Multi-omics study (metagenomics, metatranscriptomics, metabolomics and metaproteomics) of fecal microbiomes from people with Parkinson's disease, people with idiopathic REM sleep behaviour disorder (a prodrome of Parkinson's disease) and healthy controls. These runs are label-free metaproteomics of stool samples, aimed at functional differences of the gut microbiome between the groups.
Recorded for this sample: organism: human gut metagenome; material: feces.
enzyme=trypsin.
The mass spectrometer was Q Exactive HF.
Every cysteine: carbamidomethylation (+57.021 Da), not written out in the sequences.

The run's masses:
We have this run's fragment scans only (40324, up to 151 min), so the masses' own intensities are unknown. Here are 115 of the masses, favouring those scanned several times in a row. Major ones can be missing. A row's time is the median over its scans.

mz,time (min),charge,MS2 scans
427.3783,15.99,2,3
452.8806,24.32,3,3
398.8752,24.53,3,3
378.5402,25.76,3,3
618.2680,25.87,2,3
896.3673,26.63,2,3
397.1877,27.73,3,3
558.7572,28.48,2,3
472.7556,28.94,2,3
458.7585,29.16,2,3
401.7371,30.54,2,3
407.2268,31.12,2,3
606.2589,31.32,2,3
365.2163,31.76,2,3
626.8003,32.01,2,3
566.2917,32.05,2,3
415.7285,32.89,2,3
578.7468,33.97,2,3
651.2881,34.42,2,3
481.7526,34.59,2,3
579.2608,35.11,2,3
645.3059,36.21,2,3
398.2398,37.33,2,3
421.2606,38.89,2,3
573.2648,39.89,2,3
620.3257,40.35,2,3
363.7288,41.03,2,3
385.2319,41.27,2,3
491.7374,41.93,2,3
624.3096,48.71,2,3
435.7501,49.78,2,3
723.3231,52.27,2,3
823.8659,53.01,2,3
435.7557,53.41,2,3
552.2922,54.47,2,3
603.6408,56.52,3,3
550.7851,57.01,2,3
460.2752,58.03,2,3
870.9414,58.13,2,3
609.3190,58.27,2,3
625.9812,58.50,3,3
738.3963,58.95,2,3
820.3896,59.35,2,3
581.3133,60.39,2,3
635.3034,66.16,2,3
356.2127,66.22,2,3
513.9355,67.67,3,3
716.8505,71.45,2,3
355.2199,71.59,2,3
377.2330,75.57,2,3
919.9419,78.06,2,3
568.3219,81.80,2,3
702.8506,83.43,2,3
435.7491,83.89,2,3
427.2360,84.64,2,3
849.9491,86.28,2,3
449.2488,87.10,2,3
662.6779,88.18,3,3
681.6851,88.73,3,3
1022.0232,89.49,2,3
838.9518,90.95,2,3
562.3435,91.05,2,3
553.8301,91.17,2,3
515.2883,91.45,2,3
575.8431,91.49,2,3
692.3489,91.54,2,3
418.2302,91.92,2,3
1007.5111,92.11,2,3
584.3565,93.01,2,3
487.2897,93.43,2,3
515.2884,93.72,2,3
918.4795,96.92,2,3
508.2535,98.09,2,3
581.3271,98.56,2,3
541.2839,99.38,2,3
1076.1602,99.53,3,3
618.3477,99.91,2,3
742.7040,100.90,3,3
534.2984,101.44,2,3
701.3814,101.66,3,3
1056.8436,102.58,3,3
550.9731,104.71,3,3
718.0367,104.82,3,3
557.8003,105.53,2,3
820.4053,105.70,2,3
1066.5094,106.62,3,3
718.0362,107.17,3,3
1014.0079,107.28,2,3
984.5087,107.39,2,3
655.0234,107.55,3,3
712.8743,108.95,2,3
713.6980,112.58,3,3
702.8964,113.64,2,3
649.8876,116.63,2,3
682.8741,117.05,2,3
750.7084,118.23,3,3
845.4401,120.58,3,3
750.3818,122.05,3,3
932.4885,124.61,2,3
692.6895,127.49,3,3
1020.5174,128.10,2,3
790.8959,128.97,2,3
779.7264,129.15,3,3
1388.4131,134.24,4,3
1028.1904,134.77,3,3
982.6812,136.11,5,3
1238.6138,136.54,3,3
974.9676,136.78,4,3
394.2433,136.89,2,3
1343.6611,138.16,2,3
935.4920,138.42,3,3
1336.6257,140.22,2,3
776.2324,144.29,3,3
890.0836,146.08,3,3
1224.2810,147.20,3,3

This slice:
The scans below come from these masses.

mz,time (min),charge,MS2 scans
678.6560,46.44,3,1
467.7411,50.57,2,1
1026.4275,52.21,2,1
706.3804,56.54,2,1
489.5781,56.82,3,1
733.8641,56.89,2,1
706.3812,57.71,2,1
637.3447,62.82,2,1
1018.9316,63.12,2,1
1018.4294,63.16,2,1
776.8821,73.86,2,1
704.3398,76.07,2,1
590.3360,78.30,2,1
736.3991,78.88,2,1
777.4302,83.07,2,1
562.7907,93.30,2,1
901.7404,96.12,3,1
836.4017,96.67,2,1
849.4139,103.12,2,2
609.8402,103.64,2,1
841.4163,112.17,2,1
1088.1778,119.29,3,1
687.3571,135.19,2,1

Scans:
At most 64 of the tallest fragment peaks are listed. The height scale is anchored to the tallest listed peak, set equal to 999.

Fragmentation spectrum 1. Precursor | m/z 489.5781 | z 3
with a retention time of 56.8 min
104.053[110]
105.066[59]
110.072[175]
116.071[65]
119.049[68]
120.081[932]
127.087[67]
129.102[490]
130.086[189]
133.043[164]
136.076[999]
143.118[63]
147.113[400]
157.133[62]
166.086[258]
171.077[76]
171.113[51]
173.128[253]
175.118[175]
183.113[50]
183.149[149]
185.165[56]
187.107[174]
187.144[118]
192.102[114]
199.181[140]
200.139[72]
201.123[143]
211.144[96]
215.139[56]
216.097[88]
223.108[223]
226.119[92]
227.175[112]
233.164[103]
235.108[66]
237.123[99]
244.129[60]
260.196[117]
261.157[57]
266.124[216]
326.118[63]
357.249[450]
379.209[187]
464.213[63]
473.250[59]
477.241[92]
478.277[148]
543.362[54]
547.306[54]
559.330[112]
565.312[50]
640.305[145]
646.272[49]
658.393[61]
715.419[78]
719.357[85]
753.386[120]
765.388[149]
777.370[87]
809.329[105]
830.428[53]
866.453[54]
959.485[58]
Assignment: YTDKDADVAMPLK
Assignment confidence: 99%
Fragment matches:
m/z 104.053: immonium M
m/z 129.102: y1-18
m/z 130.086: y1-17
m/z 136.076: immonium Y
m/z 147.113: y1
m/z 237.123: a2
m/z 260.196: y2
m/z 357.249: y3
m/z 559.330: y5
m/z 658.393: y6
m/z 809.329: b7
m/z 959.485: y9

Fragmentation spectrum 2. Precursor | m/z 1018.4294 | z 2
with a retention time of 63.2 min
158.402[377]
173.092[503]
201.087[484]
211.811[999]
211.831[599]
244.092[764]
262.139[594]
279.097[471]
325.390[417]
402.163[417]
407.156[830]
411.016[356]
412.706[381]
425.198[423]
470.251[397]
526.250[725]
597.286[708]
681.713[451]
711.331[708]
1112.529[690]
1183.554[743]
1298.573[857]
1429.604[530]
Assignment: EAYDQMDASSNLNATYDK
Assignment confidence: 99%
Fragment matches:
m/z 173.092: a2
m/z 201.087: b2
m/z 244.092: int(DQ)
m/z 262.139: y2
m/z 279.097: int(YD)
m/z 407.156: int(YDQ)
m/z 425.198: y3
m/z 526.250: y4
m/z 597.286: y5
m/z 711.331: y6
m/z 1112.529: y10
m/z 1183.554: y11
m/z 1298.573: y12
m/z 1429.604: y13

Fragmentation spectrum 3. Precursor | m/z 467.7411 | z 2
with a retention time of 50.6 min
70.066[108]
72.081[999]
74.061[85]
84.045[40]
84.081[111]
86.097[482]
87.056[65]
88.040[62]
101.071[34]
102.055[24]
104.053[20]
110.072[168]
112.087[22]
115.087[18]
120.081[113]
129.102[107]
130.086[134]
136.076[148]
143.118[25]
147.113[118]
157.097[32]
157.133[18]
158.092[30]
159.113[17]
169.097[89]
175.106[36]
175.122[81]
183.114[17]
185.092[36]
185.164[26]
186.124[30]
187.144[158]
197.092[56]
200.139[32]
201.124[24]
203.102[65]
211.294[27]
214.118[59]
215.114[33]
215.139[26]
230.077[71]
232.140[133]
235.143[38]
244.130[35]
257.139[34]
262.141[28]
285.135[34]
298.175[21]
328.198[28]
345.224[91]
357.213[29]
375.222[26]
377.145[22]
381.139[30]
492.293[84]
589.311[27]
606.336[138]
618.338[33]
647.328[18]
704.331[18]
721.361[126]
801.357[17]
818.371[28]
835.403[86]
Assignment: VNDNFLGR
Assignment confidence: 99%
Fragment matches:
m/z 72.081: immonium V
m/z 86.097: immonium L/I
m/z 87.056: immonium N
m/z 88.040: immonium D
m/z 112.087: immonium R-17
m/z 120.081: immonium F
m/z 158.092: y1-17
m/z 175.122: y1
m/z 186.124: a2
m/z 197.092: b2-17
m/z 214.118: b2
m/z 215.114: y2-17
m/z 230.077: int(ND)
m/z 232.140: y2
m/z 328.198: y3-17
m/z 345.224: y3
m/z 377.145: int(DNF)
m/z 492.293: y4
m/z 589.311: y5-17
m/z 606.336: y5
m/z 704.331: y6-17
m/z 721.361: y6
m/z 818.371: y7-17
m/z 835.403: y7

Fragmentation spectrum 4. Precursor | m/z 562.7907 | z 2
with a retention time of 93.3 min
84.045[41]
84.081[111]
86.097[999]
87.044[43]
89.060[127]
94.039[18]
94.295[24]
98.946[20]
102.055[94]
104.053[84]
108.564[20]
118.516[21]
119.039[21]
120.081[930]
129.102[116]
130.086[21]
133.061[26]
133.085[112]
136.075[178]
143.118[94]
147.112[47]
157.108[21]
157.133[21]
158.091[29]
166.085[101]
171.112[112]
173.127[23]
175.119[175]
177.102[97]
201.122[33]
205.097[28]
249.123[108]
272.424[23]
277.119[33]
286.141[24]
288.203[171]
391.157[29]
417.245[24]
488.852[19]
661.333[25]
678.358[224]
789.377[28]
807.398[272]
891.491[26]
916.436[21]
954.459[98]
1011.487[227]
Assignment: LGFENFEIR
Assignment confidence: 99%
Fragment matches:
m/z 84.045: immonium E-18
m/z 86.097: immonium L/I
m/z 102.055: immonium E
m/z 120.081: immonium F
m/z 143.118: a2
m/z 157.108: y1-18
m/z 158.091: y1-17
m/z 171.112: b2
m/z 175.119: y1
m/z 177.102: int(GF-28)
m/z 205.097: int(GF)
m/z 249.123: int(FE-28)
m/z 277.119: int(FE)
m/z 288.203: y2
m/z 391.157: int(FEN)
m/z 417.245: y3
m/z 661.333: y5-17
m/z 678.358: y5
m/z 807.398: y6
m/z 954.459: y7
m/z 1011.487: y8

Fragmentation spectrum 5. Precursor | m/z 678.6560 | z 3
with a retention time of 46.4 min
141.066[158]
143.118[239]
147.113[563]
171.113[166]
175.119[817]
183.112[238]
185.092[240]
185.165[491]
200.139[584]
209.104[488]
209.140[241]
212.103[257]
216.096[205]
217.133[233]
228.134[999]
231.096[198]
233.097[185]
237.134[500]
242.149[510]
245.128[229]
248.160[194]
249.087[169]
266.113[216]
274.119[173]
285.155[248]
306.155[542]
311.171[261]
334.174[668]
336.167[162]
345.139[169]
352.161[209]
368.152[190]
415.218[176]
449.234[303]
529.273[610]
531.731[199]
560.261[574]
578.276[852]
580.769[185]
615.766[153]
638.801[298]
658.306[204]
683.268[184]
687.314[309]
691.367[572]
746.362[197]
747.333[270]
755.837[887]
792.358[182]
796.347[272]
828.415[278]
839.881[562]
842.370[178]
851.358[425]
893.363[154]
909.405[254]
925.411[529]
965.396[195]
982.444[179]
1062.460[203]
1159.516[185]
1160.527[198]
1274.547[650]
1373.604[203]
Assignment: AGINPAHVDSEDHIESNTK
Assignment confidence: 99%
Fragment matches:
m/z 147.113: y1
m/z 242.149: b3
m/z 248.160: y2
m/z 285.155: int(GIN)
m/z 306.155: int(PAH)
m/z 352.161: int(HVD)
m/z 449.234: y4
m/z 560.261: y5-18
m/z 578.276: y5
m/z 687.314: y12^2
m/z 691.367: y6
m/z 747.333: y13-17^2
m/z 755.837: y13^2
m/z 828.415: y7
m/z 839.881: y15^2
m/z 1159.516: y10
m/z 1160.527: y10 M+1
m/z 1274.547: y11
m/z 1373.604: y12

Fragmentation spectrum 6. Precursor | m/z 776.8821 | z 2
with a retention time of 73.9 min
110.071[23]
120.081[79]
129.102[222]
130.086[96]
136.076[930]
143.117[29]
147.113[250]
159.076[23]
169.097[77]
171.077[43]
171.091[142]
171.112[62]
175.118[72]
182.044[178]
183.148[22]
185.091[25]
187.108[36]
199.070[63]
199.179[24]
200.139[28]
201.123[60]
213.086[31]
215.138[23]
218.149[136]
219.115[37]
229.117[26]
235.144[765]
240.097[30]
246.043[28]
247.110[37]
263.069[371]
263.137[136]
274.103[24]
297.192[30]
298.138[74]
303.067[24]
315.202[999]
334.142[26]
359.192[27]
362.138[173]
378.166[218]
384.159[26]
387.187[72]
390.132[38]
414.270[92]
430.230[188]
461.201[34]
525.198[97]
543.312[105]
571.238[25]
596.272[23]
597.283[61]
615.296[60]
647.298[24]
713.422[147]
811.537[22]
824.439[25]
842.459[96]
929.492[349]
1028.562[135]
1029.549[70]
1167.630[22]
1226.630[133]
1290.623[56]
Assignment: YVDM(+15.99)VSEGILDPAK
Assignment confidence: 99%
Fragment matches:
m/z 129.102: y1-18
m/z 130.086: y1-17
m/z 136.076: immonium Y
m/z 143.117: int(GI-28)
m/z 147.113: y1
m/z 169.097: int(PA)
m/z 171.112: int(GI)
m/z 185.091: int(DP-28)
m/z 187.108: int(VS)
m/z 200.139: y2-18
m/z 201.123: y2-17
m/z 213.086: int(DP)
m/z 218.149: y2
m/z 219.115: int(M(+15.99)V-28)
m/z 229.117: int(LD)
m/z 235.144: a2
m/z 247.110: int(M(+15.99)V)
m/z 263.069: int(DM(+15.99))
m/z 263.137: b2
m/z 274.103: int(SEG)
m/z 297.192: y3-18
m/z 315.202: y3
m/z 334.142: int(M(+15.99)VS)
m/z 362.138: int(VDM(+15.99))
m/z 378.166: b3
m/z 387.187: int(SEGI)
m/z 430.230: y4
m/z 461.201: b4-64
m/z 525.198: b4
m/z 543.312: y5
m/z 647.298: b6-64
m/z 713.422: y7
m/z 842.459: y8
m/z 929.492: y9
m/z 1028.562: y10
m/z 1029.549: y10 M+1
m/z 1226.630: y12-64
m/z 1290.623: y12

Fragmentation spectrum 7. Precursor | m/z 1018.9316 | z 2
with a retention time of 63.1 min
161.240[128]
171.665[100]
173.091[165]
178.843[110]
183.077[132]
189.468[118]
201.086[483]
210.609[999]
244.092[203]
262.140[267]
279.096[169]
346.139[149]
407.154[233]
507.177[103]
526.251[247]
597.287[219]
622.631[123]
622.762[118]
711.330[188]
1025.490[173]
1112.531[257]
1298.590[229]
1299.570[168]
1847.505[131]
Assignment: EAYDQMDASSNLNATYDK selected as M+1
Assignment confidence: 90%
Fragment matches:
m/z 173.091: a2
m/z 183.077: b2-18
m/z 201.086: b2
m/z 244.092: int(DQ)
m/z 262.140: y2
m/z 279.096: int(YD)
m/z 346.139: b3-18
m/z 407.154: int(YDQ)
m/z 526.251: y4
m/z 597.287: y5
m/z 711.330: y6
m/z 1025.490: y9
m/z 1112.531: y10
m/z 1298.590: y12

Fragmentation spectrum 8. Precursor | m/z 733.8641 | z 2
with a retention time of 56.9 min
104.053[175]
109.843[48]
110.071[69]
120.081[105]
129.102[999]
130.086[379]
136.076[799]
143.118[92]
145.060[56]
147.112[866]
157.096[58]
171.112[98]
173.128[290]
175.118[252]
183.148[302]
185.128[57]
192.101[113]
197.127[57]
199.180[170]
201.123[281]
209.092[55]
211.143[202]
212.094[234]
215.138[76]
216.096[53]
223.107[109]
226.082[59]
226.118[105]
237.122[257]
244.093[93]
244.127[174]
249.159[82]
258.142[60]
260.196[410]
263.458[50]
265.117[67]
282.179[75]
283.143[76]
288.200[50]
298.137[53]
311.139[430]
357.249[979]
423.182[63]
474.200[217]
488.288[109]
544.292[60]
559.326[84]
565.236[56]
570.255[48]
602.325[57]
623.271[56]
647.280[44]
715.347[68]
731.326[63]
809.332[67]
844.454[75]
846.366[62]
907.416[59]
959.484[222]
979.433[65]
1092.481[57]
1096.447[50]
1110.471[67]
Same neutral mass as scan 1, in a different charge state and at about the same time. Shared peaks include scan 1's b7, y1, y2, y3, y5 and y9.
Assignment: YTDKDADVAMPLK
Assignment confidence: 99%
Fragment matches:
m/z 104.053: immonium M
m/z 129.102: y1-18
m/z 130.086: y1-17
m/z 136.076: immonium Y
m/z 143.118: int(VA-28)
m/z 147.112: y1
m/z 171.112: int(VA)
m/z 183.148: int(PL-28)
m/z 211.143: int(PL)
m/z 237.122: a2
m/z 244.127: int(DK)
m/z 260.196: y2
m/z 265.117: b2
m/z 357.249: y3
m/z 488.288: y4
m/z 544.292: y10^2
m/z 559.326: y5
m/z 623.271: b5
m/z 809.332: b7
m/z 844.454: y8
m/z 959.484: y9
m/z 979.433: b9
m/z 1110.471: b10

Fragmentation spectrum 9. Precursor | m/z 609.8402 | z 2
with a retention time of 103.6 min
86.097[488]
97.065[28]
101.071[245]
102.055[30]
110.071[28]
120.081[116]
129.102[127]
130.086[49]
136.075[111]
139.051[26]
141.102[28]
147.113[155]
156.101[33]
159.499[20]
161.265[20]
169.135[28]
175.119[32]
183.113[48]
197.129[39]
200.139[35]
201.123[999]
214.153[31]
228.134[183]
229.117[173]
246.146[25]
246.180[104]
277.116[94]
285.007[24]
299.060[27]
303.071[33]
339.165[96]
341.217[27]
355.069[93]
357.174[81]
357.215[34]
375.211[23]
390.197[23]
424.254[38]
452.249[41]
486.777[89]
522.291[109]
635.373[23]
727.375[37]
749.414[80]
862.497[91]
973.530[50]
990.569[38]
Assignment: DIQINIFEVK
Assignment confidence: 99%
Fragment matches:
m/z 86.097: immonium L/I
m/z 101.071: immonium Q
m/z 102.055: immonium E
m/z 120.081: immonium F
m/z 129.102: y1-18
m/z 130.086: y1-17
m/z 147.113: y1
m/z 200.139: int(IN-28)
m/z 201.123: a2
m/z 228.134: int(IN)
m/z 229.117: b2
m/z 246.180: y2
m/z 277.116: int(FE)
m/z 339.165: b3-18
m/z 341.217: int(INI)
m/z 357.174: b3
m/z 357.215: y3-18
m/z 390.197: int(IFE)
m/z 452.249: b4-18
m/z 486.777: y8-18^2
m/z 522.291: y4
m/z 635.373: y5
m/z 749.414: y6
m/z 862.497: y7
m/z 990.569: y8

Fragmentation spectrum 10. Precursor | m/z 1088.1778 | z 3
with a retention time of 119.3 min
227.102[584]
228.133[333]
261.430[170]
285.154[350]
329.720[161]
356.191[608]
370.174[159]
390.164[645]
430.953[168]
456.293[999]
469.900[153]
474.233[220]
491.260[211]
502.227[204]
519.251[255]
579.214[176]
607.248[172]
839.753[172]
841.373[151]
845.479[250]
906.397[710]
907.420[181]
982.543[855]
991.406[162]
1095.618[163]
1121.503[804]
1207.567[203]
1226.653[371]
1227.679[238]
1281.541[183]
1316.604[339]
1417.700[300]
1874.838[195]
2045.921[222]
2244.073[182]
Assignment: NIGAYIPEYPVGDADDCADMIHEFLPIAR
Assignment confidence: 90%
Fragment matches:
m/z 227.102: int(PE)
m/z 228.133: b2
m/z 285.154: b3
m/z 356.191: b4
m/z 390.164: int(PEY)
m/z 456.293: y4
m/z 491.260: a5
m/z 502.227: b5-17
m/z 519.251: b5
m/z 845.479: y7
m/z 982.543: y8
m/z 1095.618: y9
m/z 1121.503: y20^2
m/z 1226.653: y10
m/z 2045.921: y18

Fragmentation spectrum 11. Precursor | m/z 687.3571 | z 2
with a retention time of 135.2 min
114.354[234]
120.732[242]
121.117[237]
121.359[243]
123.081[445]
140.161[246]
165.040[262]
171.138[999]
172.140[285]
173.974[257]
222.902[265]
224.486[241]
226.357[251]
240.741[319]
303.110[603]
Assignment: (+42.01)-METTLIYFSVK
Assignment confidence: 55%
Fragment matches:
m/z 303.110: b2

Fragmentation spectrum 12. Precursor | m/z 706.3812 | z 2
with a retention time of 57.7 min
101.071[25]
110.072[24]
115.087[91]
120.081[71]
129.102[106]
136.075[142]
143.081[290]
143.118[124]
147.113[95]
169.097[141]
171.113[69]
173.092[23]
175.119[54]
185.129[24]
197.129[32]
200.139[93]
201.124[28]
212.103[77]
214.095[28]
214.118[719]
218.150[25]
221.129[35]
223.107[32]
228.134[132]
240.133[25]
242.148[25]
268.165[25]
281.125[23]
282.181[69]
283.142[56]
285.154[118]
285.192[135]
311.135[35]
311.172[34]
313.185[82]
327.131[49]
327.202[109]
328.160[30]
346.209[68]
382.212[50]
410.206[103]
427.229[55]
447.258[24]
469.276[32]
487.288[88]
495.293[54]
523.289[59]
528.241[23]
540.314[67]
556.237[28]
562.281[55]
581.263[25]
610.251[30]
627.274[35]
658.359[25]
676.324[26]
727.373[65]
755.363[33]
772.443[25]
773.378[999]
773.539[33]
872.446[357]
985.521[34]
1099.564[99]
Assignment: AAAVNIVPNS(+27.99)TGAAK
Assignment confidence: 85%
Alternatives: AAAVNIVPNST(+27.99)GAAK - 5%
The site of the modification is ambiguous.
Fragment matches under the best match:
m/z 115.087: a2
m/z 129.102: y1-18
m/z 143.081: b2
m/z 143.118: int(AV-28)
m/z 147.113: y1
m/z 171.113: int(AV)
m/z 197.129: int(VP)
m/z 200.139: y2-18
m/z 201.124: y2-17
m/z 212.103: int(PN)
m/z 214.118: b3
m/z 218.150: y2
m/z 228.134: int(NI)
m/z 242.148: int(AAV)
m/z 285.154: int(AVN)
m/z 285.192: a4
m/z 311.172: int(VPN)
m/z 313.185: b4
m/z 327.131: int(PNS(+27.99))
m/z 327.202: int(VNI)
m/z 346.209: y4
m/z 410.206: b5-17
m/z 427.229: b5
m/z 447.258: y5
m/z 523.289: b6-17
m/z 540.314: b6
m/z 556.237: int(PNS(+27.99)TGA)
m/z 562.281: y6
m/z 676.324: y7
m/z 755.363: y8-18
m/z 773.378: y8
m/z 872.446: y9
m/z 985.521: y10
m/z 1099.564: y11

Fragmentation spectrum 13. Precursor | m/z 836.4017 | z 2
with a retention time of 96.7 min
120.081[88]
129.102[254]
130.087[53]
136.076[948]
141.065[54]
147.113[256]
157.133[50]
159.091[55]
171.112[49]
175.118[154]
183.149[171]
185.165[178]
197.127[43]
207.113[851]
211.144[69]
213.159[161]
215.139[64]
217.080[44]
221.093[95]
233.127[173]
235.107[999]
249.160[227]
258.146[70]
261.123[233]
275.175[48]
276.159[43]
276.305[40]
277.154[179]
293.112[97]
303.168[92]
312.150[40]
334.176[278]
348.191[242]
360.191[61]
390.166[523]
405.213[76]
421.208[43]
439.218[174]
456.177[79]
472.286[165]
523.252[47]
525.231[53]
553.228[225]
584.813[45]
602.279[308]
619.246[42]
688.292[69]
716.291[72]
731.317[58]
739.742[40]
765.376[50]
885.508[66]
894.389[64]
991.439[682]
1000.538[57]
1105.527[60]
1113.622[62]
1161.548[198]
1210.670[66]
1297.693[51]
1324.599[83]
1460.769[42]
Assignment: AYLYGLPYEYYEK
Assignment confidence: 99%
Fragment matches:
m/z 129.102: y1-18
m/z 130.087: y1-17
m/z 136.076: immonium Y
m/z 147.113: y1
m/z 171.112: int(GL)
m/z 183.149: int(LP-28)
m/z 207.113: a2
m/z 211.144: int(LP)
m/z 221.093: int(YG)
m/z 233.127: int(PY-28)
m/z 235.107: b2
m/z 249.160: int(YL-28)
m/z 258.146: y2-18
m/z 261.123: int(PY)
m/z 276.159: y2
m/z 277.154: int(YL)
m/z 293.112: int(YE)
m/z 334.176: int(LYG)
m/z 348.191: b3
m/z 390.166: int(PYE)
m/z 421.208: y3-18
m/z 439.218: y3
m/z 456.177: int(YEY)
m/z 553.228: int(PYEY)
m/z 602.279: y4
m/z 619.246: int(YEYY)
m/z 716.291: int(PYEYY)
m/z 731.317: y5
m/z 894.389: y6
m/z 991.439: y7
m/z 1161.548: y9
m/z 1324.599: y10

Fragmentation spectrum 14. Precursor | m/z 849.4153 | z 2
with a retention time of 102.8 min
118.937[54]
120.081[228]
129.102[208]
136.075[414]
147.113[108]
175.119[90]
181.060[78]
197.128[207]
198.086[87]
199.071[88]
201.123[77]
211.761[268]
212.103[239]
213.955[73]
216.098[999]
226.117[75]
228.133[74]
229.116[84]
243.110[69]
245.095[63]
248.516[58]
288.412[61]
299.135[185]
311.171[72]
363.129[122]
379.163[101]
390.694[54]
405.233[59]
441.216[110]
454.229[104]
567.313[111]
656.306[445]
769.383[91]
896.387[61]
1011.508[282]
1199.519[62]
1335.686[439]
Assignment: SQM(+15.99)PNIELIAQYM(+15.99)K
Assignment confidence: 90%
Fragment matches:
m/z 129.102: y1-18
m/z 136.075: immonium Y
m/z 147.113: y1
m/z 198.086: b2-18
m/z 199.071: b2-17
m/z 212.103: int(PN)
m/z 216.098: b2
m/z 228.133: int(NI)
m/z 245.095: int(M(+15.99)P)
m/z 299.135: b3-64
m/z 363.129: b3
m/z 454.229: int(PNIE)
m/z 567.313: int(PNIEL)
m/z 656.306: y5
m/z 769.383: y6
m/z 1011.508: y8
m/z 1335.686: y11

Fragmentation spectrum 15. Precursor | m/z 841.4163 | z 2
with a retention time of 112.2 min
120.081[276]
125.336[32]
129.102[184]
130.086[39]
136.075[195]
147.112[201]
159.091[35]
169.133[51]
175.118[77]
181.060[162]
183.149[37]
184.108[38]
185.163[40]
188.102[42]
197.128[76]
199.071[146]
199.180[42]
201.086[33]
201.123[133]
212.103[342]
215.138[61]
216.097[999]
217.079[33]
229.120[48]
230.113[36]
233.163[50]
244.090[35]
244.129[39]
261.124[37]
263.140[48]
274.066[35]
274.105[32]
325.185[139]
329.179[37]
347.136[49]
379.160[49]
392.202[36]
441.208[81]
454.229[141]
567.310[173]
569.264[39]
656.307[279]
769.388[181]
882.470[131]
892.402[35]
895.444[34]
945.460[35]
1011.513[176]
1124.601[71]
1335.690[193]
Against scan 14, the neutral mass is about 16.00 Da lighter. The peaks in common include scan 14's b2, y1, y5, y6, y8 and y11. Moved by the same mass: scan 14's b3 to 347.136.
Assignment: SQMPNIELIAQYM(+15.99)K
Assignment confidence: 99%
Fragment matches:
m/z 129.102: y1-18
m/z 130.086: y1-17
m/z 136.075: immonium Y
m/z 147.112: y1
m/z 184.108: int(PN-28)
m/z 188.102: a2
m/z 199.071: b2-17
m/z 212.103: int(PN)
m/z 216.097: b2
m/z 325.185: int(PNI)
m/z 347.136: b3
m/z 454.229: int(PNIE)
m/z 567.310: int(PNIEL)
m/z 656.307: y5
m/z 769.388: y6
m/z 882.470: y7
m/z 1011.513: y8
m/z 1124.601: y9
m/z 1335.690: y11

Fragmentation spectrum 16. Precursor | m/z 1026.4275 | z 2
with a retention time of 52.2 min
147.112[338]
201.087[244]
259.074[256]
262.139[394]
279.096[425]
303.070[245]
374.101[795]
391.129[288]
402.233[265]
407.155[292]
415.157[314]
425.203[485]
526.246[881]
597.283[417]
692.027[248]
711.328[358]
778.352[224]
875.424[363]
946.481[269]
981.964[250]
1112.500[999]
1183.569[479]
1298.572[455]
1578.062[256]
Relative to scan 2, the neutral mass is about 16.00 Da heavier. Recurring here: scan 2's b2, y2, y3, y4, y5, y6, y11 and y12.
Assignment: EAYDQM(+15.99)DASSNLNATYDK
Assignment confidence: 99%
Fragment matches:
m/z 147.112: y1
m/z 201.087: b2
m/z 262.139: y2
m/z 279.096: int(YD)
m/z 391.129: int(DQM(+15.99))
m/z 407.155: int(YDQ)
m/z 425.203: y3
m/z 526.246: y4
m/z 597.283: y5
m/z 711.328: y6
m/z 778.352: y14-18^2
m/z 1112.500: y10
m/z 1183.569: y11
m/z 1298.572: y12

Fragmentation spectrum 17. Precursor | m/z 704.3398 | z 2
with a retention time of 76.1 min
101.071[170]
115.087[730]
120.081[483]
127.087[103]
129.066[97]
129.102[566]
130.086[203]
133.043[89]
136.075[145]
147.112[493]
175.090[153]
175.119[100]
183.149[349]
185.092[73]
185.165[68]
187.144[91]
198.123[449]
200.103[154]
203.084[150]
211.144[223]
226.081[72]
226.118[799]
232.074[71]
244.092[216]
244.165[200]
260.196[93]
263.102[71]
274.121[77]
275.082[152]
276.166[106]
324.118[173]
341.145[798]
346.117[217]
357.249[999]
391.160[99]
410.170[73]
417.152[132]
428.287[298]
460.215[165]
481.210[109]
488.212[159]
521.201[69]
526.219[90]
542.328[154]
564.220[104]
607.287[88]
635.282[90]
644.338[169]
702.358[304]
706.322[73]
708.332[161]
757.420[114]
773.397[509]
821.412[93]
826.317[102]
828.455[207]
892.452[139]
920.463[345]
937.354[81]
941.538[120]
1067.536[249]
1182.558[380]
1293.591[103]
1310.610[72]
Assignment: PQDFFACNAPIK
Assignment confidence: 99%
Fragment matches:
m/z 101.071: immonium Q
m/z 120.081: immonium F
m/z 129.102: y1-18
m/z 130.086: y1-17
m/z 133.043: immonium C(cam)
m/z 147.112: y1
m/z 183.149: int(PI-28)
m/z 198.123: a2
m/z 211.144: int(PI)
m/z 226.118: b2
m/z 232.074: int(AC)
m/z 244.092: int(QD)
m/z 260.196: y2
m/z 263.102: int(DF)
m/z 275.082: int(CN)
m/z 324.118: b3-17
m/z 341.145: b3
m/z 346.117: int(ACN)
m/z 357.249: y3
m/z 391.160: int(QDF)
m/z 410.170: int(DFF)
m/z 417.152: int(ACNA)
m/z 428.287: y4
m/z 460.215: a4
m/z 481.210: int(DFFA)
m/z 488.212: b4
m/z 542.328: y5
m/z 607.287: a5
m/z 635.282: b5
m/z 702.358: y6
m/z 706.322: b6
m/z 773.397: y7
m/z 920.463: y8
m/z 1067.536: y9
m/z 1182.558: y10
m/z 1293.591: y11-17
m/z 1310.610: y11

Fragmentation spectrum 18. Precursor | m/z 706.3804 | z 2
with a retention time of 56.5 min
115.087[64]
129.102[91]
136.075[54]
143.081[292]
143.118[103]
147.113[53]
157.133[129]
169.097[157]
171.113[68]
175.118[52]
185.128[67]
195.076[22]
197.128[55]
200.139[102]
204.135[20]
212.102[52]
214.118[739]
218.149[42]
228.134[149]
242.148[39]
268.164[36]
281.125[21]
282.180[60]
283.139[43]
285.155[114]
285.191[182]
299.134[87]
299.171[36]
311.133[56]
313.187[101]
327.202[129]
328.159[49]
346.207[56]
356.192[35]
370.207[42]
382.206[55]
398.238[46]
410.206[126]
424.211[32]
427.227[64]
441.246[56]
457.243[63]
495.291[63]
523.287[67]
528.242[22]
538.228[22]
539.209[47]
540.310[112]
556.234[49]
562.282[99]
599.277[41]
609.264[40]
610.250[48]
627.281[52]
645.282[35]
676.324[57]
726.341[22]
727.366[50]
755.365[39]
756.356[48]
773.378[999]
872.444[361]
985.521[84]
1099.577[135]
Assignment: AAAVNIVPNS(+27.99)TGAAK
Assignment confidence: 45%
Alternatives: AAAVNIVPNST(+27.99)GAAK - 45%
The site of the modification is ambiguous.
Fragment matches under the best match:
m/z 115.087: a2
m/z 129.102: y1-18
m/z 143.081: b2
m/z 143.118: int(AV-28)
m/z 147.113: y1
m/z 171.113: int(AV)
m/z 197.128: int(VP)
m/z 200.139: y2-18
m/z 212.102: int(PN)
m/z 214.118: b3
m/z 218.149: y2
m/z 228.134: int(NI)
m/z 242.148: int(AAV)
m/z 285.155: int(AVN)
m/z 285.191: a4
m/z 313.187: b4
m/z 327.202: int(VNI)
m/z 346.207: y4
m/z 356.192: int(AAVN)
m/z 398.238: int(AVNI)
m/z 410.206: b5-17
m/z 427.227: b5
m/z 523.287: b6-17
m/z 540.310: b6
m/z 556.234: int(PNS(+27.99)TGA)
m/z 562.282: y6
m/z 676.324: y7
m/z 755.365: y8-18
m/z 756.356: y8-17
m/z 773.378: y8
m/z 872.444: y9
m/z 985.521: y10
m/z 1099.577: y11

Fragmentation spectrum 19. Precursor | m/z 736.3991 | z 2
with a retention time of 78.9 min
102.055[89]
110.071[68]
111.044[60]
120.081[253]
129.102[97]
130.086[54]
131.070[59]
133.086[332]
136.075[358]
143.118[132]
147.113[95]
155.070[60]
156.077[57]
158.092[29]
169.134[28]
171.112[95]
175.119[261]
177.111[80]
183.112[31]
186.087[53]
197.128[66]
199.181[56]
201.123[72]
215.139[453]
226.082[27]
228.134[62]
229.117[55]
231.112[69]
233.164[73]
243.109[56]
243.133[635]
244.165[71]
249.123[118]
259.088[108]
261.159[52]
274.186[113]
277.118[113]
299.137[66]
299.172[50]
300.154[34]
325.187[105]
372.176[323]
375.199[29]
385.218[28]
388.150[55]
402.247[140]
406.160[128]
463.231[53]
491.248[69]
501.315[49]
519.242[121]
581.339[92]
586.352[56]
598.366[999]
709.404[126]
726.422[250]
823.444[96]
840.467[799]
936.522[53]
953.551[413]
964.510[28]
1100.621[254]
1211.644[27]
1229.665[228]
Assignment: LEEFLNQPVQVR
Assignment confidence: 99%
Fragment matches:
m/z 102.055: immonium E
m/z 120.081: immonium F
m/z 158.092: y1-17
m/z 169.134: int(PV-28)
m/z 175.119: y1
m/z 197.128: int(PV)
m/z 215.139: a2
m/z 228.134: int(LN)
m/z 233.164: int(FL-28)
m/z 243.109: int(NQ)
m/z 243.133: b2
m/z 249.123: int(EF-28)
m/z 259.088: int(EE)
m/z 261.159: int(FL)
m/z 274.186: y2
m/z 277.118: int(EF)
m/z 325.187: int(QPV)
m/z 372.176: b3
m/z 375.199: int(FLN)
m/z 385.218: y3-17
m/z 388.150: int(EEF-18)
m/z 402.247: y3
m/z 406.160: int(EEF)
m/z 491.248: a4
m/z 501.315: y4
m/z 519.242: b4
m/z 581.339: y5-17
m/z 598.366: y5
m/z 709.404: y6-17
m/z 726.422: y6
m/z 823.444: y7-17
m/z 840.467: y7
m/z 936.522: y8-17
m/z 953.551: y8
m/z 1100.621: y9
m/z 1211.644: y10-18
m/z 1229.665: y10

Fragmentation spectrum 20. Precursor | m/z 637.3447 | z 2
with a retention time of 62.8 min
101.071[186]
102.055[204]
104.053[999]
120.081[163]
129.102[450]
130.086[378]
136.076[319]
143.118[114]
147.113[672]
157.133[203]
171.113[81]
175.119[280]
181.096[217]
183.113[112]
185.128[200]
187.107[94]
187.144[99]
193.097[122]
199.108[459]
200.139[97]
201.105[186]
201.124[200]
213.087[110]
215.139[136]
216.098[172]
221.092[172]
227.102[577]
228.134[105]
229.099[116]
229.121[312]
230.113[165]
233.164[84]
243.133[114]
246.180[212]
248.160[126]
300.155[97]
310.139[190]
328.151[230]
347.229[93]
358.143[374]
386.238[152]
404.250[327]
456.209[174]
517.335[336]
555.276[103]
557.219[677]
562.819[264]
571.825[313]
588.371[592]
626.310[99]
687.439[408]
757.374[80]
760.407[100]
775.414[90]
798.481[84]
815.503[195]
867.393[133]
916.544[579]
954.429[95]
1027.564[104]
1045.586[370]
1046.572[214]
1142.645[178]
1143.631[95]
Assignment: MPETQVALGTVK
Assignment confidence: 99%
Fragment matches:
m/z 101.071: immonium Q
m/z 102.055: immonium E
m/z 104.053: immonium M
m/z 129.102: y1-18
m/z 130.086: y1-17
m/z 143.118: int(VA-28)
m/z 147.113: y1
m/z 157.133: int(AL-28)
m/z 171.113: int(VA)
m/z 183.113: int(TV-18)
m/z 185.128: int(AL)
m/z 199.108: int(PE-28)
m/z 200.139: int(QV-28)
m/z 201.105: a2
m/z 201.124: int(TV)
m/z 227.102: int(PE)
m/z 228.134: int(QV)
m/z 229.099: b2
m/z 230.113: int(TQ)
m/z 246.180: y2
m/z 310.139: int(PET-18)
m/z 328.151: int(PET)
m/z 347.229: y3
m/z 358.143: b3
m/z 386.238: y4-18
m/z 404.250: y4
m/z 456.209: int(PETQ)
m/z 517.335: y5
m/z 555.276: int(PETQV)
m/z 562.819: y11-18^2
m/z 571.825: y11^2
m/z 588.371: y6
m/z 626.310: int(PETQVA)
m/z 687.439: y7
m/z 798.481: y8-17
m/z 815.503: y8
m/z 916.544: y9
m/z 1045.586: y10
m/z 1046.572: y10 M+1
m/z 1142.645: y11
m/z 1143.631: y11 M+1

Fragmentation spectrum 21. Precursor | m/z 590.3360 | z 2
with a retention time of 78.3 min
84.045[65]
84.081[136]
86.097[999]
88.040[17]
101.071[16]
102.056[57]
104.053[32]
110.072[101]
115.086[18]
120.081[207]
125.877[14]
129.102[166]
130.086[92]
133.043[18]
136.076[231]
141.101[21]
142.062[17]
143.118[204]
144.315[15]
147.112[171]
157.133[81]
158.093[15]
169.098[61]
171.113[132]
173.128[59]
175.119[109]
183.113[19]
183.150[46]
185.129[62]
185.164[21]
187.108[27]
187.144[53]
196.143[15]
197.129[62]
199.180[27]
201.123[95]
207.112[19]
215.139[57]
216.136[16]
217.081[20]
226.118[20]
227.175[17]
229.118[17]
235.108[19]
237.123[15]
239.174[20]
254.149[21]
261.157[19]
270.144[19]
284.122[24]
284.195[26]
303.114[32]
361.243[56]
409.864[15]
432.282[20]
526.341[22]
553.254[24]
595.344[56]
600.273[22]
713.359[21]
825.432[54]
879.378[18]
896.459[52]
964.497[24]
Assignment: GILATEYATLK
Assignment confidence: 90%
Fragment matches:
m/z 84.045: immonium E-18
m/z 84.081: immonium K-17
m/z 86.097: immonium L/I
m/z 102.056: immonium E
m/z 129.102: y1-18
m/z 130.086: y1-17
m/z 136.076: immonium Y
m/z 143.118: a2
m/z 147.112: y1
m/z 157.133: int(LA-28)
m/z 171.113: b2
m/z 185.129: int(LA)
m/z 187.144: int(TL-28)
m/z 197.129: int(TL-18)
m/z 199.180: int(IL-28)
m/z 207.112: int(YA-28)
m/z 215.139: int(TL)
m/z 227.175: int(IL)
m/z 235.108: int(YA)
m/z 284.195: b3
m/z 361.243: y3
m/z 432.282: y4
m/z 595.344: y5
m/z 825.432: y7
m/z 896.459: y8

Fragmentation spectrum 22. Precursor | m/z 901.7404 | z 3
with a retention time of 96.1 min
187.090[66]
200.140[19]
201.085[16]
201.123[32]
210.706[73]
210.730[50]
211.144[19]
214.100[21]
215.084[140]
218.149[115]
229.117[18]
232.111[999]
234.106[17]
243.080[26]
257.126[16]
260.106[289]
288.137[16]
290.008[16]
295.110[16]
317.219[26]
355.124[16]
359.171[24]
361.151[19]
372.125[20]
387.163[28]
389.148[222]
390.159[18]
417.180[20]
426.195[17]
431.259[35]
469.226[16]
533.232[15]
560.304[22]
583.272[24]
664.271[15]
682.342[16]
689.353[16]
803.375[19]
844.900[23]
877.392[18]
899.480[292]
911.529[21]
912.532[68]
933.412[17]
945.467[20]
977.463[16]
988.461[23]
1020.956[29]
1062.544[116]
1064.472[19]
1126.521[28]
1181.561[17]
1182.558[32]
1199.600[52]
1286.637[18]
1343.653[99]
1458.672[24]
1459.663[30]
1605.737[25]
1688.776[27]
Assignment: CVEAGFSSIM(+15.99)FDGSHYPIEENVAK
Assignment confidence: 99%
Fragment matches:
m/z 200.140: y2-18
m/z 201.085: int(EA)
m/z 201.123: y2-17
m/z 211.144: int(PI)
m/z 218.149: y2
m/z 229.117: int(VE)
m/z 232.111: a2
m/z 260.106: b2
m/z 295.110: int(M(+15.99)F)
m/z 317.219: y3
m/z 361.151: a3
m/z 389.148: b3
m/z 390.159: b3 M+1
m/z 431.259: y4
m/z 469.226: int(PIEE)
m/z 560.304: y5
m/z 583.272: int(PIEEN)
m/z 664.271: b6
m/z 682.342: int(PIEENV)
m/z 689.353: y6
m/z 803.375: y14^2
m/z 899.480: y8
m/z 1062.544: y9
m/z 1182.558: y10-17
m/z 1199.600: y10
m/z 1286.637: y11
m/z 1343.653: y12
m/z 1458.672: y13
m/z 1459.663: y13 M+1
m/z 1605.737: y14
m/z 1688.776: y15-64

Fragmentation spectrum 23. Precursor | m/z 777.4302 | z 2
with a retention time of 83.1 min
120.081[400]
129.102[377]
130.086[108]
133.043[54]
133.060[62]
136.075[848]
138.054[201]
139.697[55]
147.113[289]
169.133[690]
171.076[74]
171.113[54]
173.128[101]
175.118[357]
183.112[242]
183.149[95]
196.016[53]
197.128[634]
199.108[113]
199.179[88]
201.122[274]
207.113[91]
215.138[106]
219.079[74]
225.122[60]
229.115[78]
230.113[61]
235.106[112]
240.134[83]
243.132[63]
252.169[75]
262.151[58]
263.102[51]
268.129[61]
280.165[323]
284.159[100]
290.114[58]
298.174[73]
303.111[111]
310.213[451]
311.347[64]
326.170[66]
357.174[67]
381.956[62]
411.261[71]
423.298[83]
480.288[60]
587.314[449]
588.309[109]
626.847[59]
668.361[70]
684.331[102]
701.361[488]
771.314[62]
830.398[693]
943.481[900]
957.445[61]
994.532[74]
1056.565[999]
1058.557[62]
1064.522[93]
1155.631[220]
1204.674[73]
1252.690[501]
Assignment: ISTPVLLENPEVSR
Assignment confidence: 99%
Fragment matches:
m/z 169.133: int(PV-28)
m/z 171.113: int(TP-28)
m/z 173.128: a2
m/z 175.118: y1
m/z 183.112: b2-18
m/z 197.128: int(PV)
m/z 199.108: int(TP)
m/z 201.122: b2
m/z 215.138: int(LE-28)
m/z 225.122: int(LE-18)
m/z 229.115: int(EV)
m/z 243.132: int(LE)
m/z 262.151: y2
m/z 280.165: int(TPV-18)
m/z 284.159: b3-18
m/z 298.174: int(TPV)
m/z 310.213: int(PVL)
m/z 326.170: int(PEV)
m/z 357.174: int(LEN)
m/z 411.261: int(TPVL)
m/z 423.298: int(PVLL)
m/z 587.314: y5
m/z 588.309: y5 M+1
m/z 626.847: y11^2
m/z 668.361: y12-18^2
m/z 684.331: y6-17
m/z 701.361: y6
m/z 830.398: y7
m/z 943.481: y8
m/z 1056.565: y9
m/z 1155.631: y10
m/z 1252.690: y11

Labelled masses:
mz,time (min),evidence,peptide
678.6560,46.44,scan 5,AGINPAHVDSEDHIESNTK
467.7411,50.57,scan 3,VNDNFLGR
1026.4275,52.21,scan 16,EAYDQM(+15.99)DASSNLNATYDK
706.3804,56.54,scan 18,AAAVNIVPNS(+27.99)TGAAK (site uncertain)
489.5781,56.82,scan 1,YTDKDADVAMPLK
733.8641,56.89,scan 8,YTDKDADVAMPLK
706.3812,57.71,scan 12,AAAVNIVPNS(+27.99)TGAAK (site uncertain)
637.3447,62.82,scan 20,MPETQVALGTVK
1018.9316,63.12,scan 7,EAYDQMDASSNLNATYDK selected as M+1
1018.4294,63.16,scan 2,EAYDQMDASSNLNATYDK
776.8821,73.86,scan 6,YVDM(+15.99)VSEGILDPAK
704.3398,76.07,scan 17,PQDFFACNAPIK
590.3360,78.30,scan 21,GILATEYATLK
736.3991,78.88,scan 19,LEEFLNQPVQVR
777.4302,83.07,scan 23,ISTPVLLENPEVSR
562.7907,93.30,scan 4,LGFENFEIR
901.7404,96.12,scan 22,CVEAGFSSIM(+15.99)FDGSHYPIEENVAK
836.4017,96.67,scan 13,AYLYGLPYEYYEK
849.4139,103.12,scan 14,SQM(+15.99)PNIELIAQYM(+15.99)K
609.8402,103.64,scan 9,DIQINIFEVK
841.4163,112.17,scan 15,SQMPNIELIAQYM(+15.99)K
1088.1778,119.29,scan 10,NIGAYIPEYPVGDADDCADMIHEFLPIAR
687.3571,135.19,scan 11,(+42.01)-METTLIYFSVK (uncertain)